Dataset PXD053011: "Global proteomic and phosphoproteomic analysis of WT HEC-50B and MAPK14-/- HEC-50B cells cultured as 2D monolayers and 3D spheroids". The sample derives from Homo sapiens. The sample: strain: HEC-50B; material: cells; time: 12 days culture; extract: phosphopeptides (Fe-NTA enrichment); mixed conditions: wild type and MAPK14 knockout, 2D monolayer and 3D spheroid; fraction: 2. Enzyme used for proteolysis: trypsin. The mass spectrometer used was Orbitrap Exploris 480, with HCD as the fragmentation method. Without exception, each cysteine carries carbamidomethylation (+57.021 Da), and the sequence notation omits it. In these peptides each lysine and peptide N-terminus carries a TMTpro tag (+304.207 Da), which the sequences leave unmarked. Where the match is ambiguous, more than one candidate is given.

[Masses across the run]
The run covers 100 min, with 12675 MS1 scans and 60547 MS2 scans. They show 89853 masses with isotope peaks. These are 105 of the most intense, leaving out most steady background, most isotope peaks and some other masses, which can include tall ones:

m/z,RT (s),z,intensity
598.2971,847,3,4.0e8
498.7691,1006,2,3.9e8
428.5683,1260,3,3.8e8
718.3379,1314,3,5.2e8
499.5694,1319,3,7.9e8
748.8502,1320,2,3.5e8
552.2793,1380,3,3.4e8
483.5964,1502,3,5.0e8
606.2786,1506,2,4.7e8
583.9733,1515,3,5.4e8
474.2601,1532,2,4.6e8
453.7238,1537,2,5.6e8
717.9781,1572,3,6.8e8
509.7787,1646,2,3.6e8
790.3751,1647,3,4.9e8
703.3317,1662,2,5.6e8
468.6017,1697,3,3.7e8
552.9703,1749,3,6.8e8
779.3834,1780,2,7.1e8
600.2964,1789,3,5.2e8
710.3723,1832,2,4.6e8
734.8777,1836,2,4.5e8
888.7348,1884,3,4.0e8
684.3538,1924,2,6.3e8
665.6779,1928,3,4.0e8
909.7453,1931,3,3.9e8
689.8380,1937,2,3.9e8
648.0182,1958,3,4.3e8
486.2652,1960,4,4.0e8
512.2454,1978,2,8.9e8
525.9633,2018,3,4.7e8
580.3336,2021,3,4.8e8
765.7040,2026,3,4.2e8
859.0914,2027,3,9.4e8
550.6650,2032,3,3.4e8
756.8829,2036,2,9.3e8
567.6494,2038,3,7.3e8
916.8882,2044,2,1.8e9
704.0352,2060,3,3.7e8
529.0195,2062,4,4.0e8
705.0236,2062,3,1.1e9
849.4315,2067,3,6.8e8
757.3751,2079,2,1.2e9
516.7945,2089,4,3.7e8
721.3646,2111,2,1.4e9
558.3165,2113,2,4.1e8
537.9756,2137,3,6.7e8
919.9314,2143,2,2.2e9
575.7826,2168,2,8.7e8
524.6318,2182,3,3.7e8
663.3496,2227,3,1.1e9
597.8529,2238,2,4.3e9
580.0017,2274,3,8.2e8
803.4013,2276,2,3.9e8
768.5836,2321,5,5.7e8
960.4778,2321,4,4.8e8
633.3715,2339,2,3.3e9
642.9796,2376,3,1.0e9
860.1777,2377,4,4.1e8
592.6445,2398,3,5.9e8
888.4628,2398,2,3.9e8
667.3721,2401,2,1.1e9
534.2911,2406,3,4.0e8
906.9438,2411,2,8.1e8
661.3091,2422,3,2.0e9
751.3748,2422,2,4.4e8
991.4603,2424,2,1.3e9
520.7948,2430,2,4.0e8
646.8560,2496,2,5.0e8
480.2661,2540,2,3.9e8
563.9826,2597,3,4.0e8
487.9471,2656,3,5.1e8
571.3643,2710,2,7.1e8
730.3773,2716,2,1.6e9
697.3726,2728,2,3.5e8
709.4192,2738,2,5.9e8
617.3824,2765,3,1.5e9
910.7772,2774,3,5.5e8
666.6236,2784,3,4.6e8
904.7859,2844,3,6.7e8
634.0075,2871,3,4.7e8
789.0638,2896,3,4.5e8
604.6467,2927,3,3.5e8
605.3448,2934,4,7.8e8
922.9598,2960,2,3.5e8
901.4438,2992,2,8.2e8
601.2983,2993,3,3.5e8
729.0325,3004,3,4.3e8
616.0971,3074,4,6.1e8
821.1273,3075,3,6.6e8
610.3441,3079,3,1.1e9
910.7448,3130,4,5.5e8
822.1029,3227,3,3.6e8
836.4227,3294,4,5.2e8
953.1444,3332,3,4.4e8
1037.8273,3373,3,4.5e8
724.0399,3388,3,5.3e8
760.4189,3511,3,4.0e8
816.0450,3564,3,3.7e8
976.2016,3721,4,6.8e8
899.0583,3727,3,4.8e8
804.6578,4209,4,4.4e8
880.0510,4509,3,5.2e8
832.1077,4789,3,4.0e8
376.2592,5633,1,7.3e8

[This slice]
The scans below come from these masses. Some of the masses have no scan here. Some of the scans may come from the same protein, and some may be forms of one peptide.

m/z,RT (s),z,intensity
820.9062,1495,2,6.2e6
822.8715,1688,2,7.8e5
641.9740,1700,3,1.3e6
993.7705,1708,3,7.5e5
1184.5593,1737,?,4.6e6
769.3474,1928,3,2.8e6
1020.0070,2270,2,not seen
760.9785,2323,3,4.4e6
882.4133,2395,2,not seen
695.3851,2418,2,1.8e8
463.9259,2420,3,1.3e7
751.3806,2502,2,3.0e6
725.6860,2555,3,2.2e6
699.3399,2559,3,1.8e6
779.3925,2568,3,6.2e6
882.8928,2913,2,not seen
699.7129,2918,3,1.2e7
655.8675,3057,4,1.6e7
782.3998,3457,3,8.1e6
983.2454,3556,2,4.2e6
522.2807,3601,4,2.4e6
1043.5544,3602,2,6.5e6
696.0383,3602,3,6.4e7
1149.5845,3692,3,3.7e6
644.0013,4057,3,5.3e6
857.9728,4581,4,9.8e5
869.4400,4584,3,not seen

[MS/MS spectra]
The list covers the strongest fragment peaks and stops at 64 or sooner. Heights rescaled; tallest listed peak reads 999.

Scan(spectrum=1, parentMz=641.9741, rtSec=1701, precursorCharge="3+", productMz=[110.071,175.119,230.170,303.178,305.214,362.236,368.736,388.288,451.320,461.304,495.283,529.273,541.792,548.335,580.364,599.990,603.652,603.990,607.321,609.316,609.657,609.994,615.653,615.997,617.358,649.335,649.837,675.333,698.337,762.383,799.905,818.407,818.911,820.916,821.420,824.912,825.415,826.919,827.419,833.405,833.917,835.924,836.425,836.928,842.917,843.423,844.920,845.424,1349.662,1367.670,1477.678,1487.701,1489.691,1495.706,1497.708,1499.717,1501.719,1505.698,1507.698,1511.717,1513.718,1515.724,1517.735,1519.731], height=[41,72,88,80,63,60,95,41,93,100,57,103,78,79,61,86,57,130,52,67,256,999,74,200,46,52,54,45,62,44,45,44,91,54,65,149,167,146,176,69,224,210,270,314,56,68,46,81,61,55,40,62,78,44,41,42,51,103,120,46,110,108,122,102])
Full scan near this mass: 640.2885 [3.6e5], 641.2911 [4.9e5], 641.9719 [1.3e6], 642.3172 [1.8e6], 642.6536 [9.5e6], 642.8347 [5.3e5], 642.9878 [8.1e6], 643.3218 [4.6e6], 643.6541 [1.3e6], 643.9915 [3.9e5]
Match: CAAPRPPSSS(+79.97)PEQR (confidence 60%); or CAAPRPPS(+79.97)SSPEQR (confidence 15%); or CAAPRPPSS(+79.97)SPEQR (confidence 15%)
The doubt is over which residue is modified.
From: Serine/threonine-protein phosphatase 6 regulatory subunit 3 (PPP6R3, Q5H9R7)
Peak labels for the leading candidate:
* 175.119 = y1+
* 303.178 = y2+
* 529.273 = y4+
* 607.321 = b3+
* 649.335 = b10-H3PO4++
* 762.383 = b12-H3PO4++
* 609.316 = parent-H3PO4+++
* 305.214 = cleaved tag
* 649.837 = b10-H3PO4++ isotope

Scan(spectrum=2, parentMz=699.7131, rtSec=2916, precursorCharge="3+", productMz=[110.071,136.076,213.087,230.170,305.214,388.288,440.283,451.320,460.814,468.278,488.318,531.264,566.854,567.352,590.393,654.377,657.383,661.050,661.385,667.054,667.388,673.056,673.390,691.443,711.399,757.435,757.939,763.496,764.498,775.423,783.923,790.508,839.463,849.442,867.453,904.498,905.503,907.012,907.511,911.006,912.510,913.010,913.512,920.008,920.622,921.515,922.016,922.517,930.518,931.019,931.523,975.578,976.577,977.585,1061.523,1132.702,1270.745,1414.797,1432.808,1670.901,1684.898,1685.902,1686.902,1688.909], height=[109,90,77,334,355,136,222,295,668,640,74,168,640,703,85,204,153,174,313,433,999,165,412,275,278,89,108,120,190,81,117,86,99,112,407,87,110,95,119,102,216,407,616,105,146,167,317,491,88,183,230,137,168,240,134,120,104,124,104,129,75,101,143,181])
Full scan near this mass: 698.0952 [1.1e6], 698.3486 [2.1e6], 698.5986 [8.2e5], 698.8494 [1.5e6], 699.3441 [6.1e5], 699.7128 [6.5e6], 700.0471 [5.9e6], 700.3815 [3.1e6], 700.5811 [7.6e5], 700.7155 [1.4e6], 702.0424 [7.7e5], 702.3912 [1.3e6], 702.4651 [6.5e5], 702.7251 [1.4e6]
Match: YVSGSS(+79.97)PDLVTRK (confidence 85%); or YVSGS(+79.97)SPDLVTRK (confidence 10%)
The doubt is over which residue is modified.
From: Tyrosine-protein phosphatase non-receptor type 14 (PTPN14, Q15678)
Peak labels for the leading candidate:
* 451.320 = y1+
* 920.622 = y5+
* 460.814 = y5++
* 1132.702 = y7+
* 566.854 = y7++
* 468.278 = b1+
* 567.352 = b2+
* 654.377 = b3+
* 711.399 = b4+
* 590.393 = y2-NH3+
* 691.443 = y3-NH3+
* 790.508 = y4-NH3+
* 673.390 = y10-H3PO4++
* 1432.808 = y11-H3PO4+
* 867.453 = b6-H3PO4+
* 440.283 = a1+
* 667.054 = parent-H3PO4+++
* 136.076 = Y immonium
* 305.214 = cleaved tag
* 667.388 = parent-H3PO4+++ isotope

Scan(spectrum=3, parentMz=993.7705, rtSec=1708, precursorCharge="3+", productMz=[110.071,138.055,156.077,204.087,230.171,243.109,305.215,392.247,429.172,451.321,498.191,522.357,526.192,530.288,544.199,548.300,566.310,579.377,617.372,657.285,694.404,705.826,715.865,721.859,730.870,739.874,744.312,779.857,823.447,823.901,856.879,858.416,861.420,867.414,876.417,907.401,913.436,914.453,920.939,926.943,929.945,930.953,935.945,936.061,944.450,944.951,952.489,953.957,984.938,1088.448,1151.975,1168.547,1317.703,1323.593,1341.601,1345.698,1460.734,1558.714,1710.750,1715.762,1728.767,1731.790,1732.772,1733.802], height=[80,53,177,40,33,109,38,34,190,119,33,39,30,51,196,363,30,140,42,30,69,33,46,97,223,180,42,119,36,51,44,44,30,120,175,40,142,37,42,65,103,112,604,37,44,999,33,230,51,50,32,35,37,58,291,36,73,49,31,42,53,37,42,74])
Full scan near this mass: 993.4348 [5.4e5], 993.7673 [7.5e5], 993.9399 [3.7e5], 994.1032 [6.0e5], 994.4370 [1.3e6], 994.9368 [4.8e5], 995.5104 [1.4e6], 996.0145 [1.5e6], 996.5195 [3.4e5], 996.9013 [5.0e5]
Match: RSSSGSTDSEES(+79.97)TDSEEEDGAK picked at isotope +1 (confidence 35%); or RSSSGSTDSEEST(+79.97)DSEEEDGAK picked at isotope +1 (confidence 20%); or RSSSGSTDS(+79.97)EESTDSEEEDGAK picked at isotope +1 (confidence 15%); or RSSSGS(+79.97)TDSEESTDSEEEDGAK picked at isotope +1 (confidence 5%)
The doubt is over which residue is modified.
From: Serine/threonine-protein phosphatase 6 regulatory subunit 3 (PPP6R3, Q5H9R7), if the peptide is right
Peak labels for the leading candidate:
* 451.321 = y1+
* 522.357 = y2+
* 579.377 = y3+
* 694.404 = y4+
* 823.447 = y5+
* 952.489 = y6+
* 617.372 = b3-H2O+
* 856.879 = b14-H3PO4++
* 305.215 = cleaved tag

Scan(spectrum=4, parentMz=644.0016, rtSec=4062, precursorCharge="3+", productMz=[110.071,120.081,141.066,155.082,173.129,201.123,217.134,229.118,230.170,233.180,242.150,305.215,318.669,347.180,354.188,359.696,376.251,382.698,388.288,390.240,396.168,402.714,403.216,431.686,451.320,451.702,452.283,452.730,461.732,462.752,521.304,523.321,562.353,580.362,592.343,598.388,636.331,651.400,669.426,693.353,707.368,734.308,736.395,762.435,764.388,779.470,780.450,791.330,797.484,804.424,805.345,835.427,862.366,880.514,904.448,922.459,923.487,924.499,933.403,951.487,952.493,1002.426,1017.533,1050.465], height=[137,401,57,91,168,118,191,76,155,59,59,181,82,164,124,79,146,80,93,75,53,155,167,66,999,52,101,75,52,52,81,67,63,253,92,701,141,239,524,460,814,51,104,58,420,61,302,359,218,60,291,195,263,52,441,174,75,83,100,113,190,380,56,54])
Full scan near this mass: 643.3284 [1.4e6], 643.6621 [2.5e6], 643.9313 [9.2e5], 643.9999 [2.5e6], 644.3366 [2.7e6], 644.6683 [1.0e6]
Match: FS(+79.97)DGAASIQAFK (confidence 99%)
From: Serine/threonine-protein kinase SIK3 (SIK3, Q9Y2K2)
Peak labels:
* 451.320 = y1+
* 598.388 = y2+
* 669.426 = y3+
* 797.484 = y4+
* 452.283 = b1+
* 734.308 = b3+
* 791.330 = b4+
* 862.366 = b5+
* 933.403 = b6+
* 779.470 = y4-H2O+
* 780.450 = y4-NH3+
* 521.304 = b2-H3PO4+
* 636.331 = b3-H3PO4+
* 693.353 = b4-H3PO4+
* 764.388 = b5-H3PO4+
* 835.427 = b6-H3PO4+
* 922.459 = b7-H3PO4+
* 1002.426 = b7-H2O+
* 173.129 = int SI-CO
* 201.123 = int SI
* 242.150 = int IQ
* 120.081 = F immonium
* 305.215 = cleaved tag

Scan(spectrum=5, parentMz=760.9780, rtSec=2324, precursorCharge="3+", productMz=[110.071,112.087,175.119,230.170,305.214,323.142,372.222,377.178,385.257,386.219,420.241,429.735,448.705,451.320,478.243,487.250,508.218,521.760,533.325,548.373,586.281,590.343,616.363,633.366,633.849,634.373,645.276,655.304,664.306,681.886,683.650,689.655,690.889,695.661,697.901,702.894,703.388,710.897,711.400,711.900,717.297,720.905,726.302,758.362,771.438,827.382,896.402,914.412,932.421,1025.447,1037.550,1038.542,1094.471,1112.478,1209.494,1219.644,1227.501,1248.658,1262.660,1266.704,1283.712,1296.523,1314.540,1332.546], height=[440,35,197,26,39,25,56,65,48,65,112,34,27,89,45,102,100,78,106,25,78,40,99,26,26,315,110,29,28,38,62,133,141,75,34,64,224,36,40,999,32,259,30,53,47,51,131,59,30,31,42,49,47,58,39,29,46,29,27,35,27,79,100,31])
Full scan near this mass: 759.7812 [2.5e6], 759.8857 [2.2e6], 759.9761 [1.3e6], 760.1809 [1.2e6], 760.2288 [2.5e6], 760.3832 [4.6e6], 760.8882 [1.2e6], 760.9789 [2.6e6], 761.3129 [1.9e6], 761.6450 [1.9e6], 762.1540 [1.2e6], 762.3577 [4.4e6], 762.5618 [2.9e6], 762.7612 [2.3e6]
Match: DLTHSDS(+79.97)ESS(+79.97)LHMSDR (confidence 70%); or DLTHS(+79.97)DSESS(+79.97)LHMSDR (confidence 15%); or DLTHSDS(+79.97)ES(+79.97)SLHMSDR (confidence 5%)
The doubt is over which residue is modified.
From: Stromal interaction molecule 1 (STIM1, Q13586)
Peak labels for the leading candidate:
* 175.119 = y1+
* 377.178 = y3+
* 508.218 = y4+
* 645.276 = y5+
* 323.142 = y5++
* 758.362 = y6+
* 420.241 = b1+
* 533.325 = b2+
* 634.373 = b3+
* 771.438 = b4+
* 386.219 = b4++
* 429.735 = b5++
* 487.250 = b6++
* 827.382 = y7-H3PO4+
* 914.412 = y8-H3PO4+
* 616.363 = b3-H2O+
* 478.243 = b6-H2O++
* 521.760 = b7-H3PO4++
* 586.281 = b8-H3PO4++
* 110.071 = H immonium
* 112.087 = R-NH3 immonium
* 305.214 = cleaved tag

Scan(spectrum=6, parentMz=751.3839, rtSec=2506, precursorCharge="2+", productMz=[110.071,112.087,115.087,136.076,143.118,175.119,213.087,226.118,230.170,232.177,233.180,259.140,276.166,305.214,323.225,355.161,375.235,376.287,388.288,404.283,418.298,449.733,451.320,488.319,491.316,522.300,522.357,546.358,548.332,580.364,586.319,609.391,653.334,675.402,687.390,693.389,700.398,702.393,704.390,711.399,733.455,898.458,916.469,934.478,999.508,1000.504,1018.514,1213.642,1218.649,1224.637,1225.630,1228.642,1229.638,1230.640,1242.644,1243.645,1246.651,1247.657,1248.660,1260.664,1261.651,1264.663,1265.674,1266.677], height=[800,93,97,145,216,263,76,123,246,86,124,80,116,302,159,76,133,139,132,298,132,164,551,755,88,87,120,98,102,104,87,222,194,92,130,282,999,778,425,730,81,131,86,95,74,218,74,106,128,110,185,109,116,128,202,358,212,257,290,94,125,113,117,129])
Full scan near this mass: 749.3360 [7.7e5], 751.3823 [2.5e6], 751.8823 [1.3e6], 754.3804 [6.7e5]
Match: VSGSS(+79.97)PDLVTR (confidence 85%); or VSGS(+79.97)SPDLVTR (confidence 10%)
The doubt is over which residue is modified.
From: Tyrosine-protein phosphatase non-receptor type 14 (PTPN14, Q15678)
Peak labels for the leading candidate:
* 175.119 = y1+
* 276.166 = y2+
* 375.235 = y3+
* 488.319 = y4+
* 700.398 = y6+
* 404.283 = b1+
* 491.316 = b2+
* 548.332 = b3+
* 259.140 = y2-NH3+
* 586.319 = y5-NH3+
* 1000.504 = y10-H3PO4+
* 704.390 = b5-H3PO4+
* 916.469 = b7-H3PO4+
* 376.287 = a1+
* 702.393 = parent-H3PO4++
* 112.087 = R-NH3 immonium
* 305.214 = cleaved tag

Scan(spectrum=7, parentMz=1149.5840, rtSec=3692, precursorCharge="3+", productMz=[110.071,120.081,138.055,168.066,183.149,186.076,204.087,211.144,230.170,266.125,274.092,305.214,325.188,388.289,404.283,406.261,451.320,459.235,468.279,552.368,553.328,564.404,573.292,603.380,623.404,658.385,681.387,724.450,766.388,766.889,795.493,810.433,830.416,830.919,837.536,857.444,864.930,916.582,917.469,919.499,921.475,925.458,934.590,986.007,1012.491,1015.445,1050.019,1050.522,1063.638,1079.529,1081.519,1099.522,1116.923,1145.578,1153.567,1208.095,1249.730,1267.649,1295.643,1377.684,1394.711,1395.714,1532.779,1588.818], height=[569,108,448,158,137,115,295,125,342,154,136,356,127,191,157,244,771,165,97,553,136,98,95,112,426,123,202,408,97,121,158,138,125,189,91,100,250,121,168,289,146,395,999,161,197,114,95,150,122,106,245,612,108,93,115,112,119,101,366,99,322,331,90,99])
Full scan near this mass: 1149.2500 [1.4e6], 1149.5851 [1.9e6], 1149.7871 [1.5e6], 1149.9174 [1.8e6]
Match: TFQEDSSPVVHQS(+79.97)LQEVSEPLTATK picked at isotope +1 (confidence 95%)
From: Tyrosine-protein phosphatase non-receptor type 14 (PTPN14, Q15678)
Peak labels:
* 451.320 = y1+
* 552.368 = y2+
* 623.404 = y3+
* 724.450 = y4+
* 837.536 = y5+
* 934.590 = y6+
* 1063.638 = y7+
* 1249.730 = y9+
* 406.261 = b1+
* 553.328 = b2+
* 681.387 = b3+
* 810.433 = b4+
* 925.458 = b5+
* 1012.491 = b6+
* 1099.522 = b7+
* 1295.643 = b9+
* 1394.711 = b10+
* 766.388 = b11++
* 830.416 = b12++
* 916.582 = y6-H2O+
* 1081.519 = b7-H2O+
* 1377.684 = b10-NH3+
* 864.930 = b13-H3PO4++
* 921.475 = b14-H3PO4++
* 1050.019 = b16-H3PO4++
* 1267.649 = a9+
* 183.149 = int PL-CO
* 211.144 = int PL
* 266.125 = int HQ
* 110.071 = H immonium
* 120.081 = F immonium
* 305.214 = cleaved tag
* 766.889 = b11++ isotope
* 830.919 = b12++ isotope
* 1050.522 = b16-H3PO4++ isotope
* 1395.714 = b10+ isotope

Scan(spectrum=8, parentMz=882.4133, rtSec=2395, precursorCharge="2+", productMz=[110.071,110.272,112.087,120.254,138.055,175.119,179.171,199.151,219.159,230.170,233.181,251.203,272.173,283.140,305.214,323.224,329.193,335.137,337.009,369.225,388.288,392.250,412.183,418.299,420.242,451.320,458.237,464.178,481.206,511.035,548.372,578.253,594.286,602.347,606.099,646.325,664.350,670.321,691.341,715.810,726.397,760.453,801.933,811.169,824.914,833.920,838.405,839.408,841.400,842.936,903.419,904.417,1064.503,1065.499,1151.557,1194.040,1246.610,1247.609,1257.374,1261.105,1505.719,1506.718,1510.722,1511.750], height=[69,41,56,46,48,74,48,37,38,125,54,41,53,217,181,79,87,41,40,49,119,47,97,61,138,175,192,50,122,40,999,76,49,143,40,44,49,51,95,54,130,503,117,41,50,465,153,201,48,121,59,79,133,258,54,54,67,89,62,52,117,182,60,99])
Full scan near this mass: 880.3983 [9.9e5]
Match: DLS(+79.97)PEPAPDEGPR (confidence 99%)
From: Bromo adjacent homology domain-containing 1 protein (BAHD1, Q8TBE0)
Peak labels:
* 175.119 = y1+
* 272.173 = y2+
* 329.193 = y3+
* 458.237 = y4+
* 670.321 = y6+
* 838.405 = y8+
* 1064.503 = y10+
* 420.242 = b1+
* 1246.610 = y12-H3PO4+
* 602.347 = b3-H3PO4+
* 392.250 = a1+
* 112.087 = R-NH3 immonium
* 305.214 = cleaved tag
* 1247.609 = y12-H3PO4+ isotope

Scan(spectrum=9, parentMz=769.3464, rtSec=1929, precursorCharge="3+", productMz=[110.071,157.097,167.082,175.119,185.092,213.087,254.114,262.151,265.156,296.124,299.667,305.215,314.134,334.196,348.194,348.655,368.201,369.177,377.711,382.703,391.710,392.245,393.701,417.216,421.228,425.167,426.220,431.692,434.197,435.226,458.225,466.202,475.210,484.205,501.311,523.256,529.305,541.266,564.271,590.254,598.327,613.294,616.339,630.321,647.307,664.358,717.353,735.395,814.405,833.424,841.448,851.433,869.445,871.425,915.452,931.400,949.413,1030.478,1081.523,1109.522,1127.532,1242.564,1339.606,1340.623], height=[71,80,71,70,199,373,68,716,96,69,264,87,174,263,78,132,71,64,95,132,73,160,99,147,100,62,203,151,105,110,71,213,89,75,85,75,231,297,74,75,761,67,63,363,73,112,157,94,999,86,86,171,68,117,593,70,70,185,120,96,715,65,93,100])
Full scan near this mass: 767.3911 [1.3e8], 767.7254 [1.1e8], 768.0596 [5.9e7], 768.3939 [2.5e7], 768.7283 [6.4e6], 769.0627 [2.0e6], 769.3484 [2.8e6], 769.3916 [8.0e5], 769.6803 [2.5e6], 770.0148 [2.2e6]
Match: SHS(+79.97)PSSPDPDTPSPVGDSR (confidence 99%)
From: Stromal interaction molecule 1 (STIM1, Q13586)
Peak labels:
* 175.119 = y1+
* 262.151 = y2+
* 434.197 = y4+
* 630.321 = y6+
* 717.353 = y7+
* 814.405 = y8+
* 915.452 = y9+
* 458.225 = y9++
* 1030.478 = y10+
* 1127.532 = y11+
* 564.271 = y11++
* 1242.564 = y12+
* 1339.606 = y13+
* 392.245 = b1+
* 529.305 = b2+
* 265.156 = b2++
* 348.655 = b3++
* 590.254 = b8++
* 613.294 = y6-NH3+
* 1109.522 = y11-H2O+
* 598.327 = b3-H3PO4+
* 299.667 = b3-H3PO4++
* 348.194 = b4-H3PO4++
* 391.710 = b5-H3PO4++
* 431.692 = b5-H2O++
* 869.445 = b6-H3PO4+
* 949.413 = b6-H2O+
* 435.226 = b6-H3PO4++
* 475.210 = b6-H2O++
* 1081.523 = b8-H3PO4+
* 541.266 = b8-H3PO4++
* 647.307 = b10-H3PO4++
* 501.311 = a2+
* 157.097 = int VG
* 167.082 = int PS-H2O
* 185.092 = int PS
* 213.087 = int PD
* 296.124 = int PDT-H2O
* 314.134 = int PDT
* 369.177 = int PSSP
* 425.167 = int PDPD
* 484.205 = int PSSPD
* 110.071 = H immonium
* 305.215 = cleaved tag

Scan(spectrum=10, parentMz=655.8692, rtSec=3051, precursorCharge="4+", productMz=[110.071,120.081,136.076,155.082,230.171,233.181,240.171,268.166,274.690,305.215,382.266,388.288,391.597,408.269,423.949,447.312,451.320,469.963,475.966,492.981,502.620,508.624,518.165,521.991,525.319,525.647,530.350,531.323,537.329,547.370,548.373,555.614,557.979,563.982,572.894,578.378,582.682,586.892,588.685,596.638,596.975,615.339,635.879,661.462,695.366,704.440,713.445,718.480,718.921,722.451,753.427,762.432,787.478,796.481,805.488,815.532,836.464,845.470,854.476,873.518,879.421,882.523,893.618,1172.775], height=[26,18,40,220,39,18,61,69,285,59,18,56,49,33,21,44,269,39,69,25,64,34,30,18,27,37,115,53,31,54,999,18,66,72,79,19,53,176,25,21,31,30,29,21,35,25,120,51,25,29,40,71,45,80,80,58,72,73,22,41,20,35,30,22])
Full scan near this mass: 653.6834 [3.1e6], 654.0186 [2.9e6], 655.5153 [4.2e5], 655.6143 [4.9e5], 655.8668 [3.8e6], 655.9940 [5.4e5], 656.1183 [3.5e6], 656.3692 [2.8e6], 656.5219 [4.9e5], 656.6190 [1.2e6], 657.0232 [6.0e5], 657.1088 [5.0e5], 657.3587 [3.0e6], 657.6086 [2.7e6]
Match: KRPS(+79.97)LPS(+79.97)SPSPGLPK (confidence 40%); or KRPS(+79.97)LPSS(+79.97)PSPGLPK (confidence 40%); or KRPS(+79.97)LPSSPS(+79.97)PGLPK (confidence 15%)
The doubt is over which residue is modified.
From: Transforming growth factor beta-1-induced transcript 1 protein (TGFB1I1, O43294)
Peak labels for the leading candidate:
* 451.320 = y1+
* 548.373 = y2+
* 274.690 = y2++
* 661.462 = y3+
* 718.480 = y4+
* 815.532 = y5+
* 408.269 = y5++
* 893.618 = b2+
* 447.312 = b2++
* 635.879 = b5++
* 530.350 = b4-H3PO4++
* 1172.775 = b5-H3PO4+
* 586.892 = b5-H3PO4++
* 718.921 = b7-H3PO4++
* 762.432 = b8-H3PO4++
* 854.476 = b10-H3PO4++
* 155.082 = int PG
* 268.166 = int PGL
* 305.215 = cleaved tag

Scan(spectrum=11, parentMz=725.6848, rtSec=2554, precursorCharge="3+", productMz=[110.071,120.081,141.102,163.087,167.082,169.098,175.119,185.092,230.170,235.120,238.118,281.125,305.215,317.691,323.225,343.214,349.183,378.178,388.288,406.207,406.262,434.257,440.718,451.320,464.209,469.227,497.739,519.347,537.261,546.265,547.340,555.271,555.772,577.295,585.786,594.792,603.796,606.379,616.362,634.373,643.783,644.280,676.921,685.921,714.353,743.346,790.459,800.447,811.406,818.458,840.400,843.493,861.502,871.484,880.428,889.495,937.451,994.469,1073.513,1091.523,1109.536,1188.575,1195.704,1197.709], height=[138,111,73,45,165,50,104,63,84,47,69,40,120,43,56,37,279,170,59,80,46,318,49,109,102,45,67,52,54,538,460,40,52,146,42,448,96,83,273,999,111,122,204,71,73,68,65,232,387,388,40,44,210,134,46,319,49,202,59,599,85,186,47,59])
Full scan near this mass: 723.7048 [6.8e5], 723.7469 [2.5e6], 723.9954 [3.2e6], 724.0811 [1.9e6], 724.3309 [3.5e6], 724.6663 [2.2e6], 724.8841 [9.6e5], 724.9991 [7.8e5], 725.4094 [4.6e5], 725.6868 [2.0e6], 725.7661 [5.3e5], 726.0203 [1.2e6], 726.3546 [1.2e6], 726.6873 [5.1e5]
Match: ELSPSAPPGGS(+79.97)PHLDSSR (confidence 99%)
From: Stromal interaction molecule 1 (STIM1, Q13586)
Peak labels:
* 175.119 = y1+
* 349.183 = y3+
* 464.209 = y4+
* 577.295 = y5+
* 714.353 = y6+
* 811.406 = y7+
* 406.207 = y7++
* 643.783 = y12++
* 434.257 = b1+
* 547.340 = b2+
* 634.373 = b3+
* 818.458 = b5+
* 889.495 = b6+
* 880.428 = y8-H3PO4+
* 440.718 = y8-H3PO4++
* 937.451 = y9-H3PO4+
* 469.227 = y9-H3PO4++
* 994.469 = y10-H3PO4+
* 497.739 = y10-H3PO4++
* 1091.523 = y11-H3PO4+
* 546.265 = y11-H3PO4++
* 1188.575 = y12-H3PO4+
* 594.792 = y12-H3PO4++
* 616.362 = b3-H2O+
* 800.447 = b5-H2O+
* 871.484 = b6-H2O+
* 406.262 = a1+
* 519.347 = a2+
* 606.379 = a3+
* 790.459 = a5+
* 861.502 = a6+
* 141.102 = int AP-CO
* 167.082 = int SP-H2O
* 169.098 = int AP
* 185.092 = int SP
* 235.120 = int PH
* 110.071 = H immonium
* 305.215 = cleaved tag
* 644.280 = y12++ isotope

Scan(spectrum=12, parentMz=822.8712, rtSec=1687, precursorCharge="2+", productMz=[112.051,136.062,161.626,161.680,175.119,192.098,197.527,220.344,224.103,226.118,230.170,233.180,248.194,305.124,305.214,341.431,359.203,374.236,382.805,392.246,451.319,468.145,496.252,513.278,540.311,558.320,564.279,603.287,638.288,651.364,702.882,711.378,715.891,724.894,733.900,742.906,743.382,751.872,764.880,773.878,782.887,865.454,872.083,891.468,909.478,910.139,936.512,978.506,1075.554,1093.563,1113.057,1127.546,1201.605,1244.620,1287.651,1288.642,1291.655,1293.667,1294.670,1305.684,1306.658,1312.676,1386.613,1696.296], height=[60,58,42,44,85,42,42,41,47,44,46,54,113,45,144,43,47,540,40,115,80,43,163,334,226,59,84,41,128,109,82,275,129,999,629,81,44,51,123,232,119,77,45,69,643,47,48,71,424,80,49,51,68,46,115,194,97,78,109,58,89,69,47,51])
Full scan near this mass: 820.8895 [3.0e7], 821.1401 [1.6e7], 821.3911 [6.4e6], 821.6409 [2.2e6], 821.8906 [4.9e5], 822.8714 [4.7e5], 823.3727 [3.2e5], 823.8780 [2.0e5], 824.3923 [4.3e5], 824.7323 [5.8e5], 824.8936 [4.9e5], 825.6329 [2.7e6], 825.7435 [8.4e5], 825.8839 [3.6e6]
Match: S(+79.97)PS(+79.97)PTPTPGPSR (confidence 80%)
From: Histone H3-like centromeric protein A (CENPA, P49450), if the peptide is right
Peak labels:
* 175.119 = y1+
* 359.203 = y3+
* 513.278 = y5+
* 711.378 = y7+
* 909.478 = y9+
* 496.252 = y5-NH3+
* 891.468 = y9-H2O+
* 978.506 = y10-H3PO4+
* 1075.554 = y11-H3PO4+
* 638.288 = b3-H3PO4+
* 773.878 = parent-H3PO4++
* 305.214 = cleaved tag

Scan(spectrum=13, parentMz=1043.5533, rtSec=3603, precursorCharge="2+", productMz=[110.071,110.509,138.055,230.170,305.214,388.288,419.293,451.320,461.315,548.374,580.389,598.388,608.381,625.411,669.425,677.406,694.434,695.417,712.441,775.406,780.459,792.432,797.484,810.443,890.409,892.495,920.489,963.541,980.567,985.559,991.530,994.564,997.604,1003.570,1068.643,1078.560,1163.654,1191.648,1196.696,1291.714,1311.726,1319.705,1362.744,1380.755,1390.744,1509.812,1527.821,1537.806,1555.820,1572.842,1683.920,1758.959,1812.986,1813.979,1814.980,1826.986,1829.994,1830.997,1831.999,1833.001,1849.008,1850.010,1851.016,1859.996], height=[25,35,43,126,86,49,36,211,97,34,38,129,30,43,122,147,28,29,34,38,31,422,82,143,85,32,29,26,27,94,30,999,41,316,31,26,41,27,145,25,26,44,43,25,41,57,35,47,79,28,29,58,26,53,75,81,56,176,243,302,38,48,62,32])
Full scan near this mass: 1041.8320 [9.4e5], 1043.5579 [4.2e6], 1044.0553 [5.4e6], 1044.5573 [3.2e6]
Against scan 4, the neutral mass is about 156.11 Da heavier. Recurring here: that scan's y1+, y2+, y3+ and y4+. Moved by the same mass: scan 4's b1+ to 608.381 (b2+ here), b3+ to 890.409 (b4+ here).
Match: RFS(+79.97)DGAASIQAFK (confidence 99%)
From: Serine/threonine-protein kinase SIK3 (SIK3, Q9Y2K2)
Peak labels:
* 451.320 = y1+
* 598.388 = y2+
* 669.425 = y3+
* 797.484 = y4+
* 997.604 = y6+
* 1068.643 = y7+
* 1196.696 = y9+
* 1311.726 = y10+
* 461.315 = b1+
* 608.381 = b2+
* 890.409 = b4+
* 780.459 = y4-NH3+
* 980.567 = y6-NH3+
* 1380.755 = y11-H3PO4+
* 1527.821 = y12-H3PO4+
* 677.406 = b3-H3PO4+
* 792.432 = b4-H3PO4+
* 920.489 = b6-H3PO4+
* 991.530 = b7-H3PO4+
* 1078.560 = b8-H3PO4+
* 1191.648 = b9-H3PO4+
* 1319.705 = b10-H3PO4+
* 1390.744 = b11-H3PO4+
* 1537.806 = b12-H3PO4+
* 580.389 = a2+
* 994.564 = parent-H3PO4++
* 305.214 = cleaved tag

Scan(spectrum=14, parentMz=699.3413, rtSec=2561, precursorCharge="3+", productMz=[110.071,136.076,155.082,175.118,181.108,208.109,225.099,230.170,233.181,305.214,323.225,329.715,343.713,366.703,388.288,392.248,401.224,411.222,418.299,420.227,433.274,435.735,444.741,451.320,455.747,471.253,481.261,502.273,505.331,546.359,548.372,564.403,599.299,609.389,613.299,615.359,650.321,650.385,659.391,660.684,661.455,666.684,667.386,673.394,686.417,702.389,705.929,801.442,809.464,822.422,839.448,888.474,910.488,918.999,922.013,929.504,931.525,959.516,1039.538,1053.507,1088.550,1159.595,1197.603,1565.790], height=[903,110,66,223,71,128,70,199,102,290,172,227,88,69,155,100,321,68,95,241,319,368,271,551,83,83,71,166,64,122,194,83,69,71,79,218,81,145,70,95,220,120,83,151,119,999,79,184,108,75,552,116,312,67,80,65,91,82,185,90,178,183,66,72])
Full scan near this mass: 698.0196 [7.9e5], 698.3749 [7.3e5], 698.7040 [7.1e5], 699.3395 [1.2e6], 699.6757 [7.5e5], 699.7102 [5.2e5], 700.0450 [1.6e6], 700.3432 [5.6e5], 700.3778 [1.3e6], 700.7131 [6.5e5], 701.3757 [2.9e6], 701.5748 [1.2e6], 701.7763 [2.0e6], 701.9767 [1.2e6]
Match: QLS(+79.97)ADSAEAHSLNVNR (confidence 99%)
From: Serine/threonine-protein kinase SIK3 (SIK3, Q9Y2K2)
Peak labels:
* 175.118 = y1+
* 502.273 = y4+
* 615.359 = y5+
* 702.389 = y6+
* 839.448 = y7+
* 420.227 = y7++
* 910.488 = y8+
* 455.747 = y8++
* 1039.538 = y9+
* 1197.603 = y11+
* 599.299 = y11++
* 433.274 = b1+
* 546.359 = b2+
* 822.422 = y7-NH3+
* 411.222 = y7-H2O++
* 686.417 = b4-H3PO4+
* 801.442 = b5-H3PO4+
* 888.474 = b6-H3PO4+
* 959.516 = b7-H3PO4+
* 1088.550 = b8-H3PO4+
* 1159.595 = b9-H3PO4+
* 666.684 = parent-H3PO4+++
* 225.099 = int HS
* 110.071 = H immonium
* 305.214 = cleaved tag

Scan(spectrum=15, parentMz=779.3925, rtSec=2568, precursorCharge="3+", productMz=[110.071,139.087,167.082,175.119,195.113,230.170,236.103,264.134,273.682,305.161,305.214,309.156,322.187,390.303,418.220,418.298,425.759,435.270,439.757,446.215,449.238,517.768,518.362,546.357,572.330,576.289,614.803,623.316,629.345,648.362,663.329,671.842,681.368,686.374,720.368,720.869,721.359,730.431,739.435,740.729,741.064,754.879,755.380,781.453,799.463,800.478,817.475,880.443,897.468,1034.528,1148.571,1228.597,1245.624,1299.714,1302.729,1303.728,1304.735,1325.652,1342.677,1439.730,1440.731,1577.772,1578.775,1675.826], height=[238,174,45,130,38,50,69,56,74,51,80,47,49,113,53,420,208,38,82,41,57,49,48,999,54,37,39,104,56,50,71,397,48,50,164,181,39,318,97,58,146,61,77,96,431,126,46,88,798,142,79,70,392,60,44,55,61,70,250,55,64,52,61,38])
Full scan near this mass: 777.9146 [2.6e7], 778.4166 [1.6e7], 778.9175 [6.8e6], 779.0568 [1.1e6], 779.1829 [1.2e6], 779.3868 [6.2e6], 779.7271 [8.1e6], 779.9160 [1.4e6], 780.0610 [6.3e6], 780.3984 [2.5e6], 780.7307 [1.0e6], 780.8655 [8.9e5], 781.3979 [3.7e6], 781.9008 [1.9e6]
Match: IQPSS(+79.97)PPPNHPNNHLFR (confidence 99%)
From: Serine/threonine-protein kinase SIK3 (SIK3, Q9Y2K2)
Peak labels:
* 175.119 = y1+
* 322.187 = y2+
* 435.270 = y3+
* 572.330 = y4+
* 686.374 = y5+
* 897.468 = y7+
* 449.238 = y7++
* 1034.528 = y8+
* 517.768 = y8++
* 1148.571 = y9+
* 1245.624 = y10+
* 623.316 = y10++
* 1342.677 = y11+
* 671.842 = y11++
* 1439.730 = y12+
* 418.298 = b1+
* 546.357 = b2+
* 305.161 = y2-NH3+
* 880.443 = y7-NH3+
* 1228.597 = y10-NH3+
* 614.803 = y10-NH3++
* 1325.652 = y11-NH3+
* 663.329 = y11-NH3++
* 754.879 = y13-H3PO4++
* 799.463 = b5-H3PO4+
* 390.303 = a1+
* 518.362 = a2+
* 195.113 = int PP
* 309.156 = int PPN
* 446.215 = int PPNH
* 576.289 = int PNNHL
* 110.071 = H immonium
* 305.214 = cleaved tag
* 755.380 = y13-H3PO4++ isotope
* 1440.731 = y12+ isotope

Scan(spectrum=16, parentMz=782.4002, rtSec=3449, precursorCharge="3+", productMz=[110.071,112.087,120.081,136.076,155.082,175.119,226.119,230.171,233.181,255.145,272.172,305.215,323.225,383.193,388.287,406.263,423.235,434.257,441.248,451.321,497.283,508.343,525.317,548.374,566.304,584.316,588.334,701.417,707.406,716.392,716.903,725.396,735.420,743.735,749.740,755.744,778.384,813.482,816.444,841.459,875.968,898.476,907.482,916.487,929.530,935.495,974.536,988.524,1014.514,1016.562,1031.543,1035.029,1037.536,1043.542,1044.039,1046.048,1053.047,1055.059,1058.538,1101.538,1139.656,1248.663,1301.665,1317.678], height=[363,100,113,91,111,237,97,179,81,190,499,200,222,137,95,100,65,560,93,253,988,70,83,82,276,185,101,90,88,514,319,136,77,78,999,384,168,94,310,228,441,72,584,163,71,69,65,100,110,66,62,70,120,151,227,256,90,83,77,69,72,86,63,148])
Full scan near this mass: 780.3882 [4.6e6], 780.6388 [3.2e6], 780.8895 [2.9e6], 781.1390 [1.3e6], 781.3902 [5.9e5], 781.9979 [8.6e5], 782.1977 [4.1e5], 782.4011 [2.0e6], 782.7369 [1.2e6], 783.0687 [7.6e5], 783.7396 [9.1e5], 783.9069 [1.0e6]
Match: EPGLDLSLSPRPDS(+79.97)PQPR (confidence 99%)
From: Protein phosphatase 1 regulatory subunit 35 (PPP1R35, Q8TAP8)
Peak labels:
* 175.119 = y1+
* 272.172 = y2+
* 497.283 = y4+
* 434.257 = b1+
* 588.334 = b3+
* 701.417 = b4+
* 816.444 = b5+
* 929.530 = b6+
* 1016.562 = b7+
* 735.420 = b11++
* 841.459 = b13++
* 255.145 = y2-NH3+
* 566.304 = y5-H3PO4+
* 778.384 = y7-H3PO4+
* 1031.543 = y9-H3PO4+
* 716.392 = y13-H3PO4++
* 907.482 = y17-H3PO4++
* 875.968 = b14-H3PO4++
* 988.524 = b16-H3PO4++
* 406.263 = a1+
* 749.740 = parent-H3PO4+++
* 155.082 = int PG
* 226.119 = int PQ
* 383.193 = int PGLD
* 112.087 = R-NH3 immonium
* 305.215 = cleaved tag

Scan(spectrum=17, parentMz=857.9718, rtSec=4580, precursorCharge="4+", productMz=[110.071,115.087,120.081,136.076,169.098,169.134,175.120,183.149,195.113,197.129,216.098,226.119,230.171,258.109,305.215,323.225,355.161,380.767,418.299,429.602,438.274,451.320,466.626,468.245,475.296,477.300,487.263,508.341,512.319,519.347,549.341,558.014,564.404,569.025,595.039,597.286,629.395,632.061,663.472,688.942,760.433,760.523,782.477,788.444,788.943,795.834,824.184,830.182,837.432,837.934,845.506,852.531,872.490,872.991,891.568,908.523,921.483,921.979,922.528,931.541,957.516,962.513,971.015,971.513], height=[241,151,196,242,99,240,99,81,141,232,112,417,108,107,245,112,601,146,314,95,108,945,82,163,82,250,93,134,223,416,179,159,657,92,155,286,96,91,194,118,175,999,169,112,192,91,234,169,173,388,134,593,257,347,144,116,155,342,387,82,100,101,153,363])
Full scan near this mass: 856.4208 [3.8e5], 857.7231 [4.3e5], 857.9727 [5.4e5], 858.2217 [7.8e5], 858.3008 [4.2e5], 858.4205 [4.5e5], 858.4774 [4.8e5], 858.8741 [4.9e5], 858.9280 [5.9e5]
Match: LTPPS(+79.97)PVRSEPQPAVPQELEMPVLK picked at isotope +1 (confidence 85%)
From: Protein phosphatase 1 regulatory subunit 35 (PPP1R35, Q8TAP8)
Peak labels:
* 451.320 = y1+
* 564.404 = y2+
* 663.472 = y3+
* 760.523 = y4+
* 380.767 = y4++
* 891.568 = y5+
* 418.299 = b1+
* 519.347 = b2+
* 837.432 = b12++
* 921.483 = b14++
* 971.015 = b15++
* 782.477 = b5-H3PO4+
* 788.444 = b12-H3PO4++
* 872.490 = b14-H3PO4++
* 355.161 = int EPQ
* 468.245 = int PQEL
* 597.286 = int PQELE
* 305.215 = cleaved tag
* 788.943 = b12-H3PO4++ isotope
* 837.934 = b12++ isotope
* 872.991 = b14-H3PO4++ isotope
* 921.979 = b14++ isotope
* 971.513 = b15++ isotope

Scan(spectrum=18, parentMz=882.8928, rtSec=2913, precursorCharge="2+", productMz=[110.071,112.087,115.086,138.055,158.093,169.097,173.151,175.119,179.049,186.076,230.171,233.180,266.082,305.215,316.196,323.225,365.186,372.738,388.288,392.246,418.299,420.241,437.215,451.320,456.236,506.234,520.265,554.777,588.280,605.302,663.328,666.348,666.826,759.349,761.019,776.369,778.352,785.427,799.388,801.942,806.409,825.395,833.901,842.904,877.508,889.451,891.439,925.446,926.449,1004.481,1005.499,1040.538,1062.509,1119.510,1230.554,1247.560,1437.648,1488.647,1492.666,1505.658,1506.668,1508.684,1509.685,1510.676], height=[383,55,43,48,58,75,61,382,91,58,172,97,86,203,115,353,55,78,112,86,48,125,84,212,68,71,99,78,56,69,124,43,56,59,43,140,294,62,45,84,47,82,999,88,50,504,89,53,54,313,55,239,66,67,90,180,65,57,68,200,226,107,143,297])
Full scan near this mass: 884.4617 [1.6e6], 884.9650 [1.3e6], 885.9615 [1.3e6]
Match: DQDDIGNVS(+79.97)FDR (confidence 99%)
From: Serine/threonine-protein phosphatase 6 regulatory subunit 3 (PPP6R3, Q5H9R7)
Peak labels:
* 175.119 = y1+
* 437.215 = y3+
* 420.241 = b1+
* 663.328 = b3+
* 778.352 = b4+
* 891.439 = b5+
* 1062.509 = b7+
* 158.093 = y1-NH3+
* 506.234 = y4-H3PO4+
* 605.302 = y5-H3PO4+
* 776.369 = y7-H3PO4+
* 889.451 = y8-H3PO4+
* 1004.481 = y9-H3PO4+
* 1119.510 = y10-H3PO4+
* 1247.560 = y11-H3PO4+
* 392.246 = a1+
* 833.901 = parent-H3PO4++
* 112.087 = R-NH3 immonium
* 305.215 = cleaved tag

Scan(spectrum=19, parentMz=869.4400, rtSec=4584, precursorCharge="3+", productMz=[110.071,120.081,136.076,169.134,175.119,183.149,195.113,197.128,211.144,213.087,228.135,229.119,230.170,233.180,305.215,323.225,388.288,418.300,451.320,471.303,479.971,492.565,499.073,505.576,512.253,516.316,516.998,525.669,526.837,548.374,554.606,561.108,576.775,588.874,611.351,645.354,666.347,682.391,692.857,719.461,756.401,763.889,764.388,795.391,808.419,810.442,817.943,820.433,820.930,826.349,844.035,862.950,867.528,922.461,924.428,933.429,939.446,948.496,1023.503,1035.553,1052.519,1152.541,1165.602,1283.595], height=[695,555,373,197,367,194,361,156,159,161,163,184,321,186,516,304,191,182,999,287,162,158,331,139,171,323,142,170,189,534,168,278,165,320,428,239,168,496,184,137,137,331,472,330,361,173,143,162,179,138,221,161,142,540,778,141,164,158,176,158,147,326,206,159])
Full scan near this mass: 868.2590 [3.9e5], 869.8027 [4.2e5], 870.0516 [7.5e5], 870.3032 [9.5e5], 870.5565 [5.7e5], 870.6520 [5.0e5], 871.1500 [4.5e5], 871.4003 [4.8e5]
Match: not identified

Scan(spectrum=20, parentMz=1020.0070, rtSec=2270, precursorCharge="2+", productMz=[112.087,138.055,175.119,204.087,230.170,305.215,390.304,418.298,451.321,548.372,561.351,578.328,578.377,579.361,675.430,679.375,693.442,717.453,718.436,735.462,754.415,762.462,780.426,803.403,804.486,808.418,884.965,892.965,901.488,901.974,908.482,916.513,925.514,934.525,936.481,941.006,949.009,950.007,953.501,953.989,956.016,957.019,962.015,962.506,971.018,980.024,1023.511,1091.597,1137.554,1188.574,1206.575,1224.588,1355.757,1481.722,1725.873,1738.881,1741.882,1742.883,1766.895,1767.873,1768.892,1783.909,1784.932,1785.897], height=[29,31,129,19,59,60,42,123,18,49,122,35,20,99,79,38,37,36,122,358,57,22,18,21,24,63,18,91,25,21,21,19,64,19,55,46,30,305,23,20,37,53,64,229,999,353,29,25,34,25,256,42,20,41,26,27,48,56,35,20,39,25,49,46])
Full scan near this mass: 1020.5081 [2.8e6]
Match: ICTEQSNS(+79.97)PPPIRR (confidence 99%)
From: Tyrosine-protein phosphatase non-receptor type 14 (PTPN14, Q15678)
Peak labels:
* 175.119 = y1+
* 735.462 = y6+
* 418.298 = b1+
* 578.328 = b2+
* 679.375 = b3+
* 808.418 = b4+
* 936.481 = b5+
* 1023.511 = b6+
* 1137.554 = b7+
* 718.436 = y6-NH3+
* 804.486 = y7-H3PO4+
* 1206.575 = b8-H3PO4+
* 390.304 = a1+
* 780.426 = a4+
* 908.482 = a5+
* 971.018 = parent-H3PO4++
* 561.351 = int PPPIR
* 112.087 = R-NH3 immonium
* 305.215 = cleaved tag

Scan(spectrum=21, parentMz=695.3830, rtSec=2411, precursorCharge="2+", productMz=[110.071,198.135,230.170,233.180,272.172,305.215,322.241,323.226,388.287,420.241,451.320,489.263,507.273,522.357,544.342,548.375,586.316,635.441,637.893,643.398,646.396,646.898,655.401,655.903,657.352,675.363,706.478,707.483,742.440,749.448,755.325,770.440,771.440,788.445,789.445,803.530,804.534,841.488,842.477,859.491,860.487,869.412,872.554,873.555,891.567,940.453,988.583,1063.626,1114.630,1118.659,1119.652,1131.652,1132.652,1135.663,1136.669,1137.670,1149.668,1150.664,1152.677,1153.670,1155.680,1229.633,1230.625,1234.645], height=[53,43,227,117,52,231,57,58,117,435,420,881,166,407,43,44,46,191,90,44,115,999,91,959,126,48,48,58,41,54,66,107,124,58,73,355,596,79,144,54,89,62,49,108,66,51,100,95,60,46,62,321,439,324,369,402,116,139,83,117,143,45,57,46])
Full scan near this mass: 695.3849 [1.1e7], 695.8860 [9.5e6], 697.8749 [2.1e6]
Match: DS(+79.97)PALAK (confidence 99%)
From: Stromal interaction molecule 1 (STIM1, Q13586)
Peak labels:
* 451.320 = y1+
* 522.357 = y2+
* 635.441 = y3+
* 706.478 = y4+
* 803.530 = y5+
* 420.241 = b1+
* 755.325 = b4+
* 872.554 = y6-H3PO4+
* 489.263 = b2-H3PO4+
* 586.316 = b3-H3PO4+
* 657.352 = b4-H3PO4+
* 770.440 = b5-H3PO4+
* 646.396 = parent-H3PO4++
* 305.215 = cleaved tag

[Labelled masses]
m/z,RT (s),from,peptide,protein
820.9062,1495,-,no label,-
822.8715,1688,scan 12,S(+79.97)PS(+79.97)PTPTPGPSR (uncertain),"CENPA, if the peptide is right"
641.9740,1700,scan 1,CAAPRPPSSS(+79.97)PEQR (site uncertain),PPP6R3
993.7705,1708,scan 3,RSSSGSTDSEES(+79.97)TDSEEEDGAK picked at isotope +1 (only a guess),"PPP6R3, if the peptide is right"
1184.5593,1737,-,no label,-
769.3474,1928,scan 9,SHS(+79.97)PSSPDPDTPSPVGDSR,STIM1
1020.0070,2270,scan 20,ICTEQSNS(+79.97)PPPIRR,PTPN14
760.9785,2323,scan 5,DLTHSDS(+79.97)ESS(+79.97)LHMSDR (site uncertain),STIM1
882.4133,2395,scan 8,DLS(+79.97)PEPAPDEGPR,BAHD1
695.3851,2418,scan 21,DS(+79.97)PALAK,STIM1
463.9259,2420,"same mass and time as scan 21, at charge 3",DS(+79.97)PALAK,STIM1
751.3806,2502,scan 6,VSGSS(+79.97)PDLVTR (site uncertain),PTPN14
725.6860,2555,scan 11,ELSPSAPPGGS(+79.97)PHLDSSR,STIM1
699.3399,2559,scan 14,QLS(+79.97)ADSAEAHSLNVNR,SIK3
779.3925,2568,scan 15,IQPSS(+79.97)PPPNHPNNHLFR,SIK3
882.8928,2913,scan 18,DQDDIGNVS(+79.97)FDR,PPP6R3
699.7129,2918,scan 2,YVSGSS(+79.97)PDLVTRK (site uncertain),PTPN14
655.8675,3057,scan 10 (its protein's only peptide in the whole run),KRPS(+79.97)LPS(+79.97)SPSPGLPK (site uncertain),TGFB1I1 (rests on one peptide)
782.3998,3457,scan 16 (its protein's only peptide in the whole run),EPGLDLSLSPRPDS(+79.97)PQPR,PPP1R35 (rests on one peptide)
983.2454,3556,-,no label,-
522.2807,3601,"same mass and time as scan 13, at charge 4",RFS(+79.97)DGAASIQAFK,SIK3
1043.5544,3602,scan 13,RFS(+79.97)DGAASIQAFK,SIK3
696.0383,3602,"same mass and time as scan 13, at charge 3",RFS(+79.97)DGAASIQAFK,SIK3
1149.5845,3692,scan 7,TFQEDSSPVVHQS(+79.97)LQEVSEPLTATK picked at isotope +1,PTPN14
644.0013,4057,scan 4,FS(+79.97)DGAASIQAFK,SIK3
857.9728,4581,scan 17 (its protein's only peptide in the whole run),LTPPS(+79.97)PVRSEPQPAVPQELEMPVLK picked at isotope +1,PPP1R35 (rests on one peptide)
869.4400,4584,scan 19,no label,-

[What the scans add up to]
- Scans 1 and 18: 2 peptides of Serine/threonine-protein phosphatase 6 regulatory subunit 3 (PPP6R3, Q5H9R7). These scans cover residues 571-582 and 844-857 of its 873 residues. Scan 3 may belong here too.
- Scans 2, 6, 7 and 20: 4 peptides of Tyrosine-protein phosphatase non-receptor type 14 (PTPN14, Q15678). These scans cover residues 307-320, 589-601 and 608-632 of its 1187 residues.
- Scans 4, 13, 14 and 15: 4 peptides of Serine/threonine-protein kinase SIK3 (SIK3, Q9Y2K2). These scans cover residues 624-636, 727-743 and 864-879 of its 1321 residues.
- Scans 5, 9, 11 and 21: 4 peptides of Stromal interaction molecule 1 (STIM1, Q13586). These scans cover residues 515-530, 574-580 and 598-634 of its 685 residues.
- Scans 16 and 17: 2 peptides of Protein phosphatase 1 regulatory subunit 35 (PPP1R35, Q8TAP8). These scans cover residues 39-56 and 83-107 of its 253 residues.